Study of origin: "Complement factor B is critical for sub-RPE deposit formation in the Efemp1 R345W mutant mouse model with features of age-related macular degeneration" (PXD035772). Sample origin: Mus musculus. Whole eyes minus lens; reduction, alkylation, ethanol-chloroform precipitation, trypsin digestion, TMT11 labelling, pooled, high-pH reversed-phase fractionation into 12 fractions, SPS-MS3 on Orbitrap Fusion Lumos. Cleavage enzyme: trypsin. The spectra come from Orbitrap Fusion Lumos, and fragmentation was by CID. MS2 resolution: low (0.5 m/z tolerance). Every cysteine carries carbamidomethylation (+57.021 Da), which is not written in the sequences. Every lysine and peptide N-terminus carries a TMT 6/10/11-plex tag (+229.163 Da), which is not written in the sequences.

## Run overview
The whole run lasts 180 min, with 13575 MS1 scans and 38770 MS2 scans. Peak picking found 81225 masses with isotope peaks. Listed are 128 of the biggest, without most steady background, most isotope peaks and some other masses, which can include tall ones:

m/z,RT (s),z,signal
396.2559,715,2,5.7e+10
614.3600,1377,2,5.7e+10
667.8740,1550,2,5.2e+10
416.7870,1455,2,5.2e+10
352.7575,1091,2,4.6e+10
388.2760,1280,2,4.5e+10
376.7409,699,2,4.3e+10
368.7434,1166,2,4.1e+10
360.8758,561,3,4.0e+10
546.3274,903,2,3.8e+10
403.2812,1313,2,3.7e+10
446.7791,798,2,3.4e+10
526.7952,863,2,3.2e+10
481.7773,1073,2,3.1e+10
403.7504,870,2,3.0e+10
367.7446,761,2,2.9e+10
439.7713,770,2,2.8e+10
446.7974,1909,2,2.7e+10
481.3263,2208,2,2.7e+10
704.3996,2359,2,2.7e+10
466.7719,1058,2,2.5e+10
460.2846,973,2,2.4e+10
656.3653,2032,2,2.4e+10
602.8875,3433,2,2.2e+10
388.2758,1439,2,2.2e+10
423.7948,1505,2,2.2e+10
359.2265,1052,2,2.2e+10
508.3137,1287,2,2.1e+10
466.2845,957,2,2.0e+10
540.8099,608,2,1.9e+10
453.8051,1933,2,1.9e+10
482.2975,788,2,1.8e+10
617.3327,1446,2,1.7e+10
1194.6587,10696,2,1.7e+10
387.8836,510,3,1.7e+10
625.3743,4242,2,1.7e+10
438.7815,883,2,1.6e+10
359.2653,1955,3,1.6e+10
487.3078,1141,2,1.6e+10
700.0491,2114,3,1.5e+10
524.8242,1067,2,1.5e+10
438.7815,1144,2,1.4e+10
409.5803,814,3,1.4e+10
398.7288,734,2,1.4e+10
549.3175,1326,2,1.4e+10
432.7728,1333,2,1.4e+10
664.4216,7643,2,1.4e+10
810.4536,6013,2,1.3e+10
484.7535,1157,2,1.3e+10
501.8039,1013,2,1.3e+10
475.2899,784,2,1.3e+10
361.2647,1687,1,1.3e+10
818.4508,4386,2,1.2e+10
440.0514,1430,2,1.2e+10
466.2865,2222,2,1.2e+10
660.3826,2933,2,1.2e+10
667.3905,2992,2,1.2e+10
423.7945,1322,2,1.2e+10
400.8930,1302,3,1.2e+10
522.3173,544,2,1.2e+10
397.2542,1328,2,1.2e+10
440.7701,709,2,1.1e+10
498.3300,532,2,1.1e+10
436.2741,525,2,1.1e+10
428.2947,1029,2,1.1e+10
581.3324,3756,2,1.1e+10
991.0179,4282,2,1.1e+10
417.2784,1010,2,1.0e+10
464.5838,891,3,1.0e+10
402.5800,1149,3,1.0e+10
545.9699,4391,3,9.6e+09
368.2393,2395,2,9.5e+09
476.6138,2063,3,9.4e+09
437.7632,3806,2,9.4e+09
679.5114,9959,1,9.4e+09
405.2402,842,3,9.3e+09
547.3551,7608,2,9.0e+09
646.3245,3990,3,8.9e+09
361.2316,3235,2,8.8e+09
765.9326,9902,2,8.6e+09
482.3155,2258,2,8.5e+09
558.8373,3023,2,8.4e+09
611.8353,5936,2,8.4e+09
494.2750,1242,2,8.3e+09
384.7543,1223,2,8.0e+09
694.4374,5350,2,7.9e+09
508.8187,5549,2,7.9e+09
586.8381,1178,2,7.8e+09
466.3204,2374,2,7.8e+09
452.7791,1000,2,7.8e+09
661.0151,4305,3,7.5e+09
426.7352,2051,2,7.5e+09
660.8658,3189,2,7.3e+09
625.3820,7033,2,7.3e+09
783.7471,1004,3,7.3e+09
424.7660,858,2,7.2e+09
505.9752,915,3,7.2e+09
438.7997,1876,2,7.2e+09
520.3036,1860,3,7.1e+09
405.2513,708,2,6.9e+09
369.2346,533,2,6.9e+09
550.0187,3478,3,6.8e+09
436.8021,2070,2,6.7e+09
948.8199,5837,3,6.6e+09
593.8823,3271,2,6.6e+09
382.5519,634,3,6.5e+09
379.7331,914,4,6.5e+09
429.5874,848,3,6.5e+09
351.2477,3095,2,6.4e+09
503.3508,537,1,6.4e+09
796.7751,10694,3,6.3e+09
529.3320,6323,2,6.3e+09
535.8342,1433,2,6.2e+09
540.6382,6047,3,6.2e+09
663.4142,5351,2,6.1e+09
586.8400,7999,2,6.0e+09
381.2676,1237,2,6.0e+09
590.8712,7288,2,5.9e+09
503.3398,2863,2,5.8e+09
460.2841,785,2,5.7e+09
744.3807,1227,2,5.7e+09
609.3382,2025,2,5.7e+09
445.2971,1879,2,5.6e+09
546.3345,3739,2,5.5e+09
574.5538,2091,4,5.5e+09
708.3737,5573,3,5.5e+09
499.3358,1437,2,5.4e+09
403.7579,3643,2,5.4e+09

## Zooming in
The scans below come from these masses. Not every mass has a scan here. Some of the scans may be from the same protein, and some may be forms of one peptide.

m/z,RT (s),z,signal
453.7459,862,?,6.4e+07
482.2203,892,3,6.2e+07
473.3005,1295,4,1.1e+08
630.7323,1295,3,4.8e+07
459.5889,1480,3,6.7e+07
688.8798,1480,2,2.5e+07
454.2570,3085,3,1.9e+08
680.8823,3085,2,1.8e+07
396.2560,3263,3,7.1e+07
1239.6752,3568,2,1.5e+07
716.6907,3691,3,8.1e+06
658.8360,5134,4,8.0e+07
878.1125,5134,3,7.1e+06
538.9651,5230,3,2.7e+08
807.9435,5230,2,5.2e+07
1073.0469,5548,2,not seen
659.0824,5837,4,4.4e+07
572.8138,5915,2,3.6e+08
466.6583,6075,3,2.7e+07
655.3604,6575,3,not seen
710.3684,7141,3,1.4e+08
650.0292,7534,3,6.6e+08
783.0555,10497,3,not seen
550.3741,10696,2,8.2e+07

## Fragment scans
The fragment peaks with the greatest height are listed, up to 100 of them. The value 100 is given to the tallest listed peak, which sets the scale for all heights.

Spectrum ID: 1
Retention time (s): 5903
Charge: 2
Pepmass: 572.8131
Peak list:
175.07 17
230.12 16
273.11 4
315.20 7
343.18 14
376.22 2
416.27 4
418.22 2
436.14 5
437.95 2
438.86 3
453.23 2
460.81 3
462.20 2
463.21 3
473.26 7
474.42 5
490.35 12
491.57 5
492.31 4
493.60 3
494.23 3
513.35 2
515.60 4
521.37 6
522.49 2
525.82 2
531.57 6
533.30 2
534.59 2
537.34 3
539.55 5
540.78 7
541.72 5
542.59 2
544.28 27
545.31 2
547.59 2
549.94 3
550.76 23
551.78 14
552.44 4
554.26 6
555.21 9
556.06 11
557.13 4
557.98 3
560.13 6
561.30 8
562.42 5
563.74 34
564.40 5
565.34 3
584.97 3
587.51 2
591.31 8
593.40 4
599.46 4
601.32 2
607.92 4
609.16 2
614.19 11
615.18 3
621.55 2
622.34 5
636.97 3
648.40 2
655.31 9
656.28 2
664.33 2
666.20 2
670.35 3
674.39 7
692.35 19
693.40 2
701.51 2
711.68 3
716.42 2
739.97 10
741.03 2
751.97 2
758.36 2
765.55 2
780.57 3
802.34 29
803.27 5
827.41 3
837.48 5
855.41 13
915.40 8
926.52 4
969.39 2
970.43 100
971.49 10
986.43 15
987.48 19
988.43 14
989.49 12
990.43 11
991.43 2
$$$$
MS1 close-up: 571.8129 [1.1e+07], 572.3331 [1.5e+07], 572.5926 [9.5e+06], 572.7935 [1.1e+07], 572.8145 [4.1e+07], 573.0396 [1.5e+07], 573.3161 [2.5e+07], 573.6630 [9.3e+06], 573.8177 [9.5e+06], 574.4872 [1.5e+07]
Best match: LFTTYDR, 90%
From: Retinol-binding protein 3 (Rbp3, P49194)
Matched peaks:
175.07  y1
453.23  y3
554.26  y4
655.31  y5
802.34  y6
343.18  b1
490.35  b2
591.31  b3
692.35  b4
855.41  b5
970.43  b6
273.11  y2-NH3
436.14  y3-NH3
674.39  b4-H2O
837.48  b5-H2O
315.20  a1
563.74  p-H2O 2+
656.28  y5 isotope
693.40  b4 isotope
803.27  y6 isotope
971.49  b6 isotope

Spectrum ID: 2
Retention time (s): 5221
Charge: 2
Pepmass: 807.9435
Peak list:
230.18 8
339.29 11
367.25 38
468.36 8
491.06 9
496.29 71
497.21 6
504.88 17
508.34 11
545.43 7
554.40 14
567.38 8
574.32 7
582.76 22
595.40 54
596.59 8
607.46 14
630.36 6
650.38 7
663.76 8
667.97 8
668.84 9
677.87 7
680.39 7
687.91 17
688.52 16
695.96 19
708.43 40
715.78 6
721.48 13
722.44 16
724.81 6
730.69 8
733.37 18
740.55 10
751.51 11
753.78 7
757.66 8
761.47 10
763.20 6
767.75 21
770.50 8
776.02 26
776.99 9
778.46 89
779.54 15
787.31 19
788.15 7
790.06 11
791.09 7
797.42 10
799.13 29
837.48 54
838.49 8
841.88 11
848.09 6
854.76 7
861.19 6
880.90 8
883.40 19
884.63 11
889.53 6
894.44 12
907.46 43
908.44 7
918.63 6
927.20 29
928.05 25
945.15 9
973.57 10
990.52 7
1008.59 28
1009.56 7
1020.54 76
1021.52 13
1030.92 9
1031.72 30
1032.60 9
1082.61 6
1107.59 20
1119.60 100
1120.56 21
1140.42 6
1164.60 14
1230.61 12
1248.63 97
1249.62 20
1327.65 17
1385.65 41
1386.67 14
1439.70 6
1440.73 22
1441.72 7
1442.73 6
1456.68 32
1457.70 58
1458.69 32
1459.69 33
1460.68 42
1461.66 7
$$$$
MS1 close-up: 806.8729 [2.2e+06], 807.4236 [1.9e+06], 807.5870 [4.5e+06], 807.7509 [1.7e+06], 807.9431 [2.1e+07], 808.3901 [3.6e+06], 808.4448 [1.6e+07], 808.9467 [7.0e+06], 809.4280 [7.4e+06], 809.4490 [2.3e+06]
Best match: HEVLEGNVGYLR, 99%
From: Retinol-binding protein 3 (Rbp3, P49194)
Matched peaks:
508.34  y4
607.46  y5
721.48  y6
778.46  y7
907.46  y8
1020.54  y9
1119.60  y10
1248.63  y11
367.25  b1
496.29  b2
595.40  b3
708.43  b4
837.48  b5
894.44  b6
1008.59  b7
504.88  b7 2+
1107.59  b8
1164.60  b9
1327.65  b10
1440.73  b11
889.53  y8-H2O
1230.61  y11-H2O
990.52  b7-H2O
339.29  a1
468.36  a2
567.38  a3
680.39  a4
799.13  p-H2O 2+
497.21  b2 isotope
596.59  b3 isotope
779.54  y7 isotope
838.49  b5 isotope
908.44  y8 isotope
1009.56  b7 isotope
1021.52  y9 isotope
1120.56  y10 isotope
1249.62  y11 isotope
1441.72  b11 isotope

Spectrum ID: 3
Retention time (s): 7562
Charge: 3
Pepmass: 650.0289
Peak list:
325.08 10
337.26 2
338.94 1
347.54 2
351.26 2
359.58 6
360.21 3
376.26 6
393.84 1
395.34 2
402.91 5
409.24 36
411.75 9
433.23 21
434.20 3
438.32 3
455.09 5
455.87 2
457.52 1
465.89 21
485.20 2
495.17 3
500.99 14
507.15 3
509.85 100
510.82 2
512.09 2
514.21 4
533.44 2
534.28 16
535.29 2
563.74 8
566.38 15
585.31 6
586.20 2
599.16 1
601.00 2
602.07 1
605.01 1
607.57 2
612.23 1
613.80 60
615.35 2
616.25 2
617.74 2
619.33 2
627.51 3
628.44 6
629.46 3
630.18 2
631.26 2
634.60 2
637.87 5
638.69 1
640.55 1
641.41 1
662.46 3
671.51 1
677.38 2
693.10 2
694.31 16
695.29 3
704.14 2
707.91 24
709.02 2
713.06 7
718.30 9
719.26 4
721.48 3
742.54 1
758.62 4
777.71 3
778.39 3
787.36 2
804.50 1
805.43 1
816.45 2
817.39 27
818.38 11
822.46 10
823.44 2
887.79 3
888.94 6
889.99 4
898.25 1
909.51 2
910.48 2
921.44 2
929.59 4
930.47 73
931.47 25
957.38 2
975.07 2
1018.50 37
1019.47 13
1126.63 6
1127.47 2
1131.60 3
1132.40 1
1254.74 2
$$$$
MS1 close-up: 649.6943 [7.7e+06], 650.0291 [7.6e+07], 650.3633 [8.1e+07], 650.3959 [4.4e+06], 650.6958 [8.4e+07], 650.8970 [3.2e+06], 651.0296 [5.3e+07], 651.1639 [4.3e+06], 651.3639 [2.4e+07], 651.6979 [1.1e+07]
Best match: YNPNVLPVQCTGK, 99%
From: Sodium/potassium-transporting ATPase subunit beta-1 (Atp1b1, P14094)
Matched peaks:
376.26  y1
433.23  y2
534.28  y3
694.31  y4
822.46  y5
411.75  y5 2+
1018.50  y7
509.85  y7 2+
1131.60  y8
566.38  y8 2+
721.48  y11 2+
507.15  b2
718.30  b4
817.39  b5
409.24  b5 2+
930.47  b6
465.89  b6 2+
514.21  b7 2+
1126.63  b8
563.74  b8 2+
1254.74  b9
707.91  b10 2+
500.99  y7-H2O 2+
434.20  y2 isotope
535.29  y3 isotope
695.29  y4 isotope
719.26  b4 isotope
818.38  b5 isotope
823.44  y5 isotope
931.47  b6 isotope
1019.47  y7 isotope
1127.47  b8 isotope
1132.40  y8 isotope

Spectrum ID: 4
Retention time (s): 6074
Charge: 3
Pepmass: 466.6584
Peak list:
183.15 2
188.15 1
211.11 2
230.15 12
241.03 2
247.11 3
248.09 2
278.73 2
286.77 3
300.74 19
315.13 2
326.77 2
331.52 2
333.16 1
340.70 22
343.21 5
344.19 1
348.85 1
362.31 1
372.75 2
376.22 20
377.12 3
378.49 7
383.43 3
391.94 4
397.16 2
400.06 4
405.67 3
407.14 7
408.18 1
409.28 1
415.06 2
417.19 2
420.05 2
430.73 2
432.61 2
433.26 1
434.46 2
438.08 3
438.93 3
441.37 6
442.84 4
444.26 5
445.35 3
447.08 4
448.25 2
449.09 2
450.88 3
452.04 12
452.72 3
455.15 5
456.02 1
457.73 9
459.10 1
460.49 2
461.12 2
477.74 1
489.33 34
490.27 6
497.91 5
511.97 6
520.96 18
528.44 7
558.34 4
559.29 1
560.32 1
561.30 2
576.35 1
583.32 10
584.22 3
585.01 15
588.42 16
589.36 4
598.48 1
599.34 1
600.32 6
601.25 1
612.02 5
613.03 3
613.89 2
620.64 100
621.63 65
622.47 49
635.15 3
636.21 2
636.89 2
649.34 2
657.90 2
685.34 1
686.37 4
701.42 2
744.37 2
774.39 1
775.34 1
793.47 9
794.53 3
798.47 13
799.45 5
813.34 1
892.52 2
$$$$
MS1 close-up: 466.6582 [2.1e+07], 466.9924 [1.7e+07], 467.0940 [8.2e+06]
Best match: LTRPLVLK, 99%
From: Copine-3 (Cpne3, Q8BT60)
Matched peaks:
376.22  y1
489.33  y2
588.42  y3
798.47  y5
528.44  y7 2+
343.21  b1
444.26  b2
600.32  b3
300.74  b3 2+
583.32  b3-NH3
793.47  b5-NH3
340.70  b4-NH3 2+ or b4-H2O 2+
377.12  y1 isotope
490.27  y2 isotope
584.22  b3-NH3 isotope
589.36  y3 isotope
601.25  b3 isotope
794.53  b5-NH3 isotope
799.45  y5 isotope

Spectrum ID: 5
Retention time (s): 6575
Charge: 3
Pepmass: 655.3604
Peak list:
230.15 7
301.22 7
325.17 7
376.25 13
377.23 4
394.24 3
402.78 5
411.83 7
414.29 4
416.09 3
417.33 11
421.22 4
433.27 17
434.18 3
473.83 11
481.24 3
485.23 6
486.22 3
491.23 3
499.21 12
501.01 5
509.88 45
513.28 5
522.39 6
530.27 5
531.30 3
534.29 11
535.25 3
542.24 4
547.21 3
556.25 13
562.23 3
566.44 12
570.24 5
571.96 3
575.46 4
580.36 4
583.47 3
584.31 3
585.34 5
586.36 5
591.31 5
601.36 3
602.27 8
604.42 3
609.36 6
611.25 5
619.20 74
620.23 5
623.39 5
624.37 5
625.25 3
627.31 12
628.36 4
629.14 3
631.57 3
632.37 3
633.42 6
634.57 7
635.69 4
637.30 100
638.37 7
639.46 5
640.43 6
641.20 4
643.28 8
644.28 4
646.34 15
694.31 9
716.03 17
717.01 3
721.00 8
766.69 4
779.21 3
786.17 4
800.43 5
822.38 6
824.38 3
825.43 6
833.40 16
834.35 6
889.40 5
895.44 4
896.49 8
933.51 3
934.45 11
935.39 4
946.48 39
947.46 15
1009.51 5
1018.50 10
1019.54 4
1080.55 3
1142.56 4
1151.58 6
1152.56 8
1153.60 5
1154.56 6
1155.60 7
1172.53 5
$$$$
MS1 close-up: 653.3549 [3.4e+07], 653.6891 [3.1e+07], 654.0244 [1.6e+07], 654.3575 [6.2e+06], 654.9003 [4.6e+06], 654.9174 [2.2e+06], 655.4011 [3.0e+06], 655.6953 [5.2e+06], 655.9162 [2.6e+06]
Relative to scan 3, this peptide measures about 15.99 Da heavier. The peaks in common include that scan's y1, y2, y3, y4, y5, y7, y7 2+ and y8 2+. Shifted by that mass, divided by the ion's charge: that scan's b5 to 833.40, b5 2+ to 417.33, b6 to 946.48, b6 2+ to 473.83, b8 to 1142.56.
Best match: YNP(+15.99)NVLPVQCTGK, 70%
From: Sodium/potassium-transporting ATPase subunit beta-1 (Atp1b1, P14094), if the peptide is right
Matched peaks:
376.25  y1
433.27  y2
534.29  y3
694.31  y4
822.38  y5
1018.50  y7
509.88  y7 2+
566.44  y8 2+
833.40  b5
417.33  b5 2+
946.48  b6
473.83  b6 2+
1142.56  b8
716.03  b10 2+
602.27  b3-H2O
627.31  b9-H2O 2+ or b9-NH3 2+
377.23  y1 isotope
434.18  y2 isotope
535.25  y3 isotope
834.35  b5 isotope
947.46  b6 isotope
1019.54  y7 isotope

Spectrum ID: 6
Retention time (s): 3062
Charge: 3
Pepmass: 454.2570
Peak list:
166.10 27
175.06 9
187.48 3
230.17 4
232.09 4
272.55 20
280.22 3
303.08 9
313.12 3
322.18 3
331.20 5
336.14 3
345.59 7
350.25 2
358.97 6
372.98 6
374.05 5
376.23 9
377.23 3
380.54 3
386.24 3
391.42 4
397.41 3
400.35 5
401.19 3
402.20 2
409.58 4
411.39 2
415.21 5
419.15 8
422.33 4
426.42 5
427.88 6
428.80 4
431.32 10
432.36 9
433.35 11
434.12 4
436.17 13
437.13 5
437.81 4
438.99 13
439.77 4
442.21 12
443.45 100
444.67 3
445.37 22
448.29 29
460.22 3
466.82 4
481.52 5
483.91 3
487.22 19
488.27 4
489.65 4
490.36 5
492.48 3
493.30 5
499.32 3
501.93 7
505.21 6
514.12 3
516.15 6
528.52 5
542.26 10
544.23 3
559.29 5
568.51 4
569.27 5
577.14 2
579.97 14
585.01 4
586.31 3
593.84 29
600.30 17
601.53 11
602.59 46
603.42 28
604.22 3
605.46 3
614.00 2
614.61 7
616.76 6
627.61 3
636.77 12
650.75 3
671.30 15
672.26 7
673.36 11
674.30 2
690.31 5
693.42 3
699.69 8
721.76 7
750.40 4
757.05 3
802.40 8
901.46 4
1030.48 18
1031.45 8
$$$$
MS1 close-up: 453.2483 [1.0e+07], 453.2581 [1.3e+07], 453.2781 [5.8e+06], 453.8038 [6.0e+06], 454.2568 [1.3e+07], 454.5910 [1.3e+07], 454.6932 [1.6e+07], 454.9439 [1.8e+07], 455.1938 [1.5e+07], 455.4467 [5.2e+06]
Best match: EQLAMVERR, 99%
From: Myosin-1 (Myh1, Q5SX40) (or a close relative)
Matched peaks:
175.06  y1
166.10  y2 2+
460.22  y3
559.29  y4
690.31  y5
487.22  b2
600.30  b3
671.30  b4
802.40  b5
901.46  b6
1030.48  b7
593.84  b8 2+
313.12  y2-H2O
542.26  y4-NH3
442.21  y3-H2O or b6-H2O 2+
448.29  p-H2O 3+
488.27  b2 isotope
1031.45  b7 isotope

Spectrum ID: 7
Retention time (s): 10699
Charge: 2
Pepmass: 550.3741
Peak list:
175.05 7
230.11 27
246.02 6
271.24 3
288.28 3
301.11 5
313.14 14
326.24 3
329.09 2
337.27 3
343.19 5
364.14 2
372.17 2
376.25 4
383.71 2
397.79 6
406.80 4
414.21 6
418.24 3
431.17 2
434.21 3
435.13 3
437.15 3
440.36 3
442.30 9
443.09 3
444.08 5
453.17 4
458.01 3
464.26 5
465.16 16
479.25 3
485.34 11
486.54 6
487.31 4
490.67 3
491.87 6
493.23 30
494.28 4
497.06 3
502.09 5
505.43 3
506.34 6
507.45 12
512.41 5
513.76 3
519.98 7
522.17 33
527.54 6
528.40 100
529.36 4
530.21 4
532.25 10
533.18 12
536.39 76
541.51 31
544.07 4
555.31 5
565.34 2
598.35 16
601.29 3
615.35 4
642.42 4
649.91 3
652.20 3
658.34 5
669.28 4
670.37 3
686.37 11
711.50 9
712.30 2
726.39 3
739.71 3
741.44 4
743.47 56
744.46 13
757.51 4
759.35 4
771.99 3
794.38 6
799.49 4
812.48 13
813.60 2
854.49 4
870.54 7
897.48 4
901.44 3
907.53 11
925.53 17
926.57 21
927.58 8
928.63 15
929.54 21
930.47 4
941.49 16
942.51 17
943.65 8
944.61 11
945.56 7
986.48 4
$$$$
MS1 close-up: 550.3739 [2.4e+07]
Best match: ALAILTLR, 90%
From: Retinol-binding protein 3 (Rbp3, P49194)
Matched peaks:
175.05  y1
288.28  y2
615.35  y5
686.37  y6
799.49  y7
301.11  b1
414.21  b2
485.34  b3
598.35  b4
711.50  b5
812.48  b6
925.53  b7
372.17  y3-NH3
907.53  b7-H2O
541.51  p-H2O 2+
813.60  b6 isotope

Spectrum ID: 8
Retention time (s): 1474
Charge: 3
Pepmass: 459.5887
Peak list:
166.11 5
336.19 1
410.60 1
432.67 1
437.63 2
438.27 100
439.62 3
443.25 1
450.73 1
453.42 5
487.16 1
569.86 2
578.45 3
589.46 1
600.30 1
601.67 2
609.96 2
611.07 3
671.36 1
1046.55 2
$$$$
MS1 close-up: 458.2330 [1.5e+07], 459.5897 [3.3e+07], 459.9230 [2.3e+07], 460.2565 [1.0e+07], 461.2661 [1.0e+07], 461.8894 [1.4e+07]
Against scan 6, this peptide measures about 16.00 Da heavier. Recurring here: scan 6's b4 and y2 2+. Moved by the same mass: that scan's b7 to 1046.55.
Best match: EQLAM(+15.99)VERR, 90%
From: Myosin-1 (Myh1, Q5SX40) (or a close relative)
Matched peaks:
166.11  y2 2+
671.36  b4
1046.55  b7

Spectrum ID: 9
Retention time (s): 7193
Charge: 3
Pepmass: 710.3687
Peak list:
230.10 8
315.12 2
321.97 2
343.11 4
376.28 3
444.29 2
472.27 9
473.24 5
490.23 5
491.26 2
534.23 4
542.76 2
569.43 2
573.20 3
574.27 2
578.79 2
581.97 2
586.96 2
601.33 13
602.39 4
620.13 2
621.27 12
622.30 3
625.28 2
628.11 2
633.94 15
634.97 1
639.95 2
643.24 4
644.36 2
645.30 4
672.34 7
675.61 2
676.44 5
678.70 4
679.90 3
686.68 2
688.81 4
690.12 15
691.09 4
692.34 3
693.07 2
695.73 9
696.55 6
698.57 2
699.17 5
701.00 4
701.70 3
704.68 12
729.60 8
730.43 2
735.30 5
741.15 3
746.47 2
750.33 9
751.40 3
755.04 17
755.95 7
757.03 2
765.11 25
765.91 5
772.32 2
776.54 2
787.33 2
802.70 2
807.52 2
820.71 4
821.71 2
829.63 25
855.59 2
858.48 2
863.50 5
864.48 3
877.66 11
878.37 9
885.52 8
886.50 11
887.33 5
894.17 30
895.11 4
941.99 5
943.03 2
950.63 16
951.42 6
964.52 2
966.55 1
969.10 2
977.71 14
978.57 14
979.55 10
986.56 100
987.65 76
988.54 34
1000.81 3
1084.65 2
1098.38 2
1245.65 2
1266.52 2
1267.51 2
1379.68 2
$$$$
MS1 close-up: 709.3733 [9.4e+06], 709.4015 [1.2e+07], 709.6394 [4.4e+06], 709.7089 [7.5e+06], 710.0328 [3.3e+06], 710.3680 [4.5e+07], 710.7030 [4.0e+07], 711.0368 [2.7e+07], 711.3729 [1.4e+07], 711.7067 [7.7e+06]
Best match: no reliable match

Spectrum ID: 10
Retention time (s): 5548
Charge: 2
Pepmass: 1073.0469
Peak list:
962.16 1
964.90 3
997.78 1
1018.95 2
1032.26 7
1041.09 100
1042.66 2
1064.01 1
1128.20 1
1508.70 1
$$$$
Best match: LEEAGGATSAQIEM(+15.99)NK + a sodium ion in place of a proton (+21.982 Da) (site open), 40%
From: Myosin-1 (Myh1, Q5SX40) (or a close relative), if the peptide is right
Matched peaks:
1508.70  b13

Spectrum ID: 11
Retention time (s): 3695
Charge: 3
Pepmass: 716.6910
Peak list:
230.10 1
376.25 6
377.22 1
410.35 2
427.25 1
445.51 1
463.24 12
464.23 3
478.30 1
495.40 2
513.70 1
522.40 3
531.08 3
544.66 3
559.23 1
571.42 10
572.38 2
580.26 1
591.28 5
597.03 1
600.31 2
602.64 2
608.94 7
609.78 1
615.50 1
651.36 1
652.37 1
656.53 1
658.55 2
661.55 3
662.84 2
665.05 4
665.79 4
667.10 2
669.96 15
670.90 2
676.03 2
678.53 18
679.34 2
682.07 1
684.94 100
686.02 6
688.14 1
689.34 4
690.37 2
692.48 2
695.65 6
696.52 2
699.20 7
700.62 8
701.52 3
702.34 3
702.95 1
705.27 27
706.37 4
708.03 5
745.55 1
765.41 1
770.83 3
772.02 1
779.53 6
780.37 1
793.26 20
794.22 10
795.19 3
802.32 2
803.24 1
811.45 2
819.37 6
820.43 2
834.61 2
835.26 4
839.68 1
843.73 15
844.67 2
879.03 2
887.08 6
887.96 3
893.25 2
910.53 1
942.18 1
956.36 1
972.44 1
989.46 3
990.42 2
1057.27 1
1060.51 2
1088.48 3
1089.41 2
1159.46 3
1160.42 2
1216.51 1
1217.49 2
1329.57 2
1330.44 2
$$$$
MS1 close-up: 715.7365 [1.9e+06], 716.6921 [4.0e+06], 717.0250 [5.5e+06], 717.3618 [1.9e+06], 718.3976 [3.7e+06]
Best match: GECGCPPTAGLNNQSK, 99%
From: Potassium voltage-gated channel subfamily A member 5 (Kcna5, Q61762)
Matched peaks:
376.25  y1
463.24  y2
591.28  y3
705.27  y4
819.37  y5
410.35  y5 2+
989.46  y7
495.40  y7 2+
678.53  y11 2+
793.26  b5
1088.48  b8
544.66  b8 2+
1159.46  b9
608.94  b10 2+
779.53  b13 2+
843.73  b14 2+
887.08  b15 2+
802.32  y5-NH3
669.96  y11-NH3 2+
571.42  b9-H2O 2+
377.22  y1 isotope
464.23  y2 isotope
706.37  y4 isotope
794.22  b5 isotope
803.24  y5-NH3 isotope
820.43  y5 isotope
990.42  y7 isotope
1089.41  b8 isotope
1160.42  b9 isotope

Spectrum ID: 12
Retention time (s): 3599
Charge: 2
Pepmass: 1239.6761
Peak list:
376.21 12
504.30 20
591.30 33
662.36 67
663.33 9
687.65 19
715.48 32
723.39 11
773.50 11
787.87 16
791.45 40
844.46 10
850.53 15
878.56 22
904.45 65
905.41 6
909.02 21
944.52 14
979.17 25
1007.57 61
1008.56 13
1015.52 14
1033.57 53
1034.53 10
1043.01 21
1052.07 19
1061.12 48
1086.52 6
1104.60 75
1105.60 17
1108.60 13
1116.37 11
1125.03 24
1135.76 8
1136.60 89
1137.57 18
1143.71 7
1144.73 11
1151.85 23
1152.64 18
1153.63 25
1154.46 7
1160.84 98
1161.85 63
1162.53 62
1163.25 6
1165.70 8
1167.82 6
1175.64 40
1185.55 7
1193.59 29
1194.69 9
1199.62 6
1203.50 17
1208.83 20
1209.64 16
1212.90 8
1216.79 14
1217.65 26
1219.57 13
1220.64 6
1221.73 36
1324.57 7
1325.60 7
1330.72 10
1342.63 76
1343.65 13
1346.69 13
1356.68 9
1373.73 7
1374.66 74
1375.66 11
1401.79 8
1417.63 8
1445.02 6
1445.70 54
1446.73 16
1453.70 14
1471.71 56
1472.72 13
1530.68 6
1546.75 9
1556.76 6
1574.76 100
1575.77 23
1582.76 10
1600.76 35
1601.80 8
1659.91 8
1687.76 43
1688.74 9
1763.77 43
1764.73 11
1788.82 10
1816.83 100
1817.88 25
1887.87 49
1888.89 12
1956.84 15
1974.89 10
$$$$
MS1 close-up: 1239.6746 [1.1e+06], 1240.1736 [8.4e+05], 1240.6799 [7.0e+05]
Best match: QKYEETHAELEASQK, 99%
From: Myosin-1 (Myh1, Q5SX40) (or a close relative)
Matched peaks:
376.21  y1
504.30  y2
591.30  y3
662.36  y4
791.45  y5
904.45  y6
1033.57  y7
1104.60  y8
1342.63  y10
1471.71  y11
1600.76  y12
1763.77  y13
1061.12  y14 2+
715.48  b2
878.56  b3
1007.57  b4
1136.60  b5
1374.66  b7
1445.70  b8
723.39  b8 2+
1574.76  b9
787.87  b9 2+
1687.76  b10
844.46  b10 2+
1816.83  b11
909.02  b11 2+
1887.87  b12
944.52  b12 2+
1974.89  b13
1015.52  y7-H2O
1086.52  y8-H2O
1324.57  y10-H2O
1453.70  y11-H2O
1582.76  y12-H2O
1219.57  b6-H2O
1356.68  b7-H2O
1556.76  b9-H2O
850.53  a3
1108.60  a5
1346.69  a7
1417.63  a8
1546.75  a9
1659.91  a10
1052.07  b14 2+ or y14-H2O 2+
663.33  y4 isotope
905.41  y6 isotope
1008.56  b4 isotope
1034.53  y7 isotope
1105.60  y8 isotope
1137.57  b5 isotope
1343.65  y10 isotope
1375.66  b7 isotope
1446.73  b8 isotope
1472.72  y11 isotope
1575.77  b9 isotope
1601.80  y12 isotope
1688.74  b10 isotope
1764.73  y13 isotope
1817.88  b11 isotope
1888.89  b12 isotope

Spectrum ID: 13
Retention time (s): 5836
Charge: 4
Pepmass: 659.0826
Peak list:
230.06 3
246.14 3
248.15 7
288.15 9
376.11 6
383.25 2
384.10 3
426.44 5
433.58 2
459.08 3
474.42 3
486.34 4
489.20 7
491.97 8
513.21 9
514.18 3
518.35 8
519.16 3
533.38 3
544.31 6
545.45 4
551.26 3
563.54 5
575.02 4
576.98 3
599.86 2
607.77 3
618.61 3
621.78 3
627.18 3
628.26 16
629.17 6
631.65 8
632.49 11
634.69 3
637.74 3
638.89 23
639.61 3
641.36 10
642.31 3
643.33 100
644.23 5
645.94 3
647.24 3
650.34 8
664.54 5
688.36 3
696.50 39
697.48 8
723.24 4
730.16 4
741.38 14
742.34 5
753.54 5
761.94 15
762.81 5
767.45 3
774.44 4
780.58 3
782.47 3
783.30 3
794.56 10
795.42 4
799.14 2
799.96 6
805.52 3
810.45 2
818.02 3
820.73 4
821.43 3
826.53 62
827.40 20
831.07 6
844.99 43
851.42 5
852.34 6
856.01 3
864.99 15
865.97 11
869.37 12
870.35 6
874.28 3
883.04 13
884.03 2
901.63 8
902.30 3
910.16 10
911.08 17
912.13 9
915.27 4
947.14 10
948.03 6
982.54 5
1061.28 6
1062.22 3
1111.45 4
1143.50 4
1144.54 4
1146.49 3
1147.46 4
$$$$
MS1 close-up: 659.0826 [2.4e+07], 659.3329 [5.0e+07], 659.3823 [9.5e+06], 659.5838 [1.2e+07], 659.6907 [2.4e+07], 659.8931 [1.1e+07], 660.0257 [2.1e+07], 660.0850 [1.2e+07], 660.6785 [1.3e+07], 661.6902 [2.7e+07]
Best match: KM(+15.99)EGDLNEMEIQLN(+0.98)HSNR, 90% or KM(+15.99)EGDLNEMEIQLNHSN(+0.98)R, 5%
From: Myosin-1 (Myh1, Q5SX40) (or a close relative)
Matched peaks under the best match:
376.11  y3
513.21  y4
628.26  y5
741.38  y6
869.37  y7
982.54  y8
1111.45  y9
696.50  b8 2+
761.94  b9 2+
826.53  b10 2+
883.04  b11 2+
947.14  b12 2+
514.18  y4 isotope
629.17  y5 isotope
742.34  y6 isotope
870.35  y7 isotope

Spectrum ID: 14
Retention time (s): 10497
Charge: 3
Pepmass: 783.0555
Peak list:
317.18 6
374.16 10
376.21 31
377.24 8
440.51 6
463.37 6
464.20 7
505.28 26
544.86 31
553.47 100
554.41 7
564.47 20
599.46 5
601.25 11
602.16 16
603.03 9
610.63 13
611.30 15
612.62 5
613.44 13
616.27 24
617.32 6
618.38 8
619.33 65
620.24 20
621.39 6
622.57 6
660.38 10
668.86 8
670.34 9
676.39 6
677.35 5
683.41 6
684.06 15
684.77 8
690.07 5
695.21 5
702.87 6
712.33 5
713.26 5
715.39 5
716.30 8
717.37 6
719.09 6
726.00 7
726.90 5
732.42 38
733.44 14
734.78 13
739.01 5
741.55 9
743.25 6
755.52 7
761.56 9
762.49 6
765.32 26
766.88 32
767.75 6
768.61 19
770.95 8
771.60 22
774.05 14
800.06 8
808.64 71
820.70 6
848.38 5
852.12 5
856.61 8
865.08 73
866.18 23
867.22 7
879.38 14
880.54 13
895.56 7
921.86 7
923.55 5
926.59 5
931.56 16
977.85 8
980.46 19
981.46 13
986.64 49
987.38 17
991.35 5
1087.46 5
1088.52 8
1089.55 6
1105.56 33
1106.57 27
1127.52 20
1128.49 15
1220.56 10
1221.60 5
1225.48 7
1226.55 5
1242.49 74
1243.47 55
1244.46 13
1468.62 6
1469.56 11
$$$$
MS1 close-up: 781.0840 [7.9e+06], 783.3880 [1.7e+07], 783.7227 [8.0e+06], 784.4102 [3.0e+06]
Best match: SPSDYSNFDPEFLNEK, 99%
From: Protein kinase C delta type (Prkcd, P28867)
Matched peaks:
376.21  y1
505.28  y2
619.33  y3
732.42  y4
879.38  y5
1105.56  y7
553.47  y7 2+
1220.56  y8
611.30  y8 2+
684.77  y9 2+
741.55  y10 2+
317.18  b1
616.27  b4
980.46  b7
1127.52  b8
564.47  b8 2+
1242.49  b9
670.34  b10 2+
1468.62  b11
734.78  b11 2+
808.64  b12 2+
865.08  b13 2+
921.86  b14 2+
986.64  b15 2+
715.39  y4-NH3
1088.52  y7-NH3
848.38  b6-H2O
1225.48  b9-NH3
377.24  y1 isotope
617.32  b4 isotope
620.24  y3 isotope
733.44  y4 isotope
981.46  b7 isotope
1089.55  y7-NH3 isotope
1106.57  y7 isotope
1128.49  b8 isotope
1221.60  y8 isotope
1226.55  b9-NH3 isotope
1243.47  b9 isotope

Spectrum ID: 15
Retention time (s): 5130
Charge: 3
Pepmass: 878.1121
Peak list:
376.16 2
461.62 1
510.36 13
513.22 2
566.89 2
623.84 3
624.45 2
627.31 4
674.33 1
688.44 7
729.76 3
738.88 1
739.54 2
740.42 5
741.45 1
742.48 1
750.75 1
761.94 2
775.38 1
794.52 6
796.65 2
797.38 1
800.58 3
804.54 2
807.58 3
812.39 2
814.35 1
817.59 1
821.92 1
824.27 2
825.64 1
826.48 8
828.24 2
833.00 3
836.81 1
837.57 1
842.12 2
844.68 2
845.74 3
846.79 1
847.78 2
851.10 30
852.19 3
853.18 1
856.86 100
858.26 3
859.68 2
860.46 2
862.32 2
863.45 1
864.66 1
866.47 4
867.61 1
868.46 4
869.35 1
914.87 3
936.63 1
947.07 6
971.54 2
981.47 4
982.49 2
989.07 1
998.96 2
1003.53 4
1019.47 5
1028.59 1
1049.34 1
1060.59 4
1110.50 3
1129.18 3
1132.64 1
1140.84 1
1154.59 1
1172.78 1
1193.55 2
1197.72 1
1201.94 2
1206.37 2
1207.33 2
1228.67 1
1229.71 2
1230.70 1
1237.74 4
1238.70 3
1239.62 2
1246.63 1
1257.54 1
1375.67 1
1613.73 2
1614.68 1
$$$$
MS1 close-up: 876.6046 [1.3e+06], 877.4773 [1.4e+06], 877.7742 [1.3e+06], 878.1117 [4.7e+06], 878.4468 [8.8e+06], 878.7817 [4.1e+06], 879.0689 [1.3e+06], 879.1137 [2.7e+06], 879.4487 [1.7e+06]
Compared with scan 13, this peptide measures about 0.99 Da lighter. Shared peaks include scan 13's b9 2+, b10 2+, b12 2+ and y4.
Best match: KMEGDLNEM(+15.99)EIQLNHSNR, 99%
From: Myosin-1 (Myh1, Q5SX40) (or a close relative)
Matched peaks:
513.22  y4
627.31  y5
740.42  y6
868.46  y7
981.47  y8
1110.50  y9
807.58  y13 2+
1019.47  b5
510.36  b5 2+
623.84  b7 2+
688.44  b8 2+
761.94  b9 2+
826.48  b10 2+
947.07  b12 2+
1003.53  b13 2+
1060.59  b14 2+
1129.18  b15 2+
856.86  y14-NH3 2+
741.45  y6 isotope
869.35  y7 isotope
982.49  y8 isotope

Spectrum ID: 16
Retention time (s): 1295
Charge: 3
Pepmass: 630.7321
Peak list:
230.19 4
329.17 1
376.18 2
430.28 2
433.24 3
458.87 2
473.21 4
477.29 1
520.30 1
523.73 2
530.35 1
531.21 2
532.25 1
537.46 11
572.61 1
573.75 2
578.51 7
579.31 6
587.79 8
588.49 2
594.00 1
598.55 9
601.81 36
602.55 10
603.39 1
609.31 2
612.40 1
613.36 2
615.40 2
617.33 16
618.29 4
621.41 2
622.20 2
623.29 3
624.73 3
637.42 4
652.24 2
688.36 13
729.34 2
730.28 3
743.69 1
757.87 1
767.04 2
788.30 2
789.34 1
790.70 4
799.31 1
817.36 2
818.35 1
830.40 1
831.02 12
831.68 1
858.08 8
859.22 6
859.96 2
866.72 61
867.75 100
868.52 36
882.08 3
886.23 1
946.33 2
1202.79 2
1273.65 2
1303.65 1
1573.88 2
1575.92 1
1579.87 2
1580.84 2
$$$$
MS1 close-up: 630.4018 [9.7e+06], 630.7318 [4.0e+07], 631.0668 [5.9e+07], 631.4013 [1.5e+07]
Best match: KKEEAPSGK, 99%
From: a variant or close relative of Myosin-1 (Myh1, Q5SX40)
Matched peaks:
376.18  y1
433.24  y2
617.33  y4
688.36  y5
817.36  y6
946.33  y7
652.24  y8 2+
537.46  b3 2+
601.81  b4 2+
637.42  b5 2+
729.34  b7 2+
624.73  p-H2O 3+
618.29  y4 isotope
818.35  y6 isotope

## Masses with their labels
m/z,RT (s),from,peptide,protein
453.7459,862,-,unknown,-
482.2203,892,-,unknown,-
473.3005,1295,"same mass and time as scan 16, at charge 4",KKEEAPSGK,a variant or close relative of Myh1
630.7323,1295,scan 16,KKEEAPSGK,a variant or close relative of Myh1
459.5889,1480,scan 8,EQLAM(+15.99)VERR,Myh1 (or a close relative)
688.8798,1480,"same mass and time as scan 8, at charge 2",EQLAM(+15.99)VERR,Myh1 (or a close relative)
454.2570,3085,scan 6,EQLAMVERR,Myh1 (or a close relative)
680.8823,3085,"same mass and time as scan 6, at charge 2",EQLAMVERR,Myh1 (or a close relative)
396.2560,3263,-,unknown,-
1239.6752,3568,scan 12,QKYEETHAELEASQK,Myh1 (or a close relative)
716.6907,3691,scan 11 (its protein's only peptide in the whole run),GECGCPPTAGLNNQSK,Kcna5 (rests on one peptide)
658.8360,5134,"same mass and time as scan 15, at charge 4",KMEGDLNEM(+15.99)EIQLNHSNR,Myh1 (or a close relative)
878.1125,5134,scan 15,KMEGDLNEM(+15.99)EIQLNHSNR,Myh1 (or a close relative)
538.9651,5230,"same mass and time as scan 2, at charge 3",HEVLEGNVGYLR,Rbp3
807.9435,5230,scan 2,HEVLEGNVGYLR,Rbp3
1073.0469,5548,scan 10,LEEAGGATSAQIEM(+15.99)NK with a sodium ion in place of a proton (+21.982 Da) (unlocalised) (only a guess),"Myh1 (or a close relative), if the peptide is right"
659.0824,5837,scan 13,KM(+15.99)EGDLNEMEIQLN(+0.98)HSNR (site uncertain),Myh1 (or a close relative)
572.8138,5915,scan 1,LFTTYDR,Rbp3
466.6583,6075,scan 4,LTRPLVLK,Cpne3
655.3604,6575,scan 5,YNP(+15.99)NVLPVQCTGK (uncertain),"Atp1b1, if the peptide is right"
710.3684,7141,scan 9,unknown,-
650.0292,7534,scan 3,YNPNVLPVQCTGK,Atp1b1
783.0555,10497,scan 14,SPSDYSNFDPEFLNEK,Prkcd
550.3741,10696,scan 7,ALAILTLR,Rbp3

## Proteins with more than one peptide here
- Scans 1, 2 and 7: 3 peptides of Retinol-binding protein 3 (Rbp3, P49194). These scans cover residues 123-134, 316-323 and 504-510 of its 1234 residues.
- Scans 6, 8, 12, 13, 15 and 16: 4 peptides of Myosin-1 (Myh1, Q5SX40) or of its close relatives. Scan 10 may belong here too.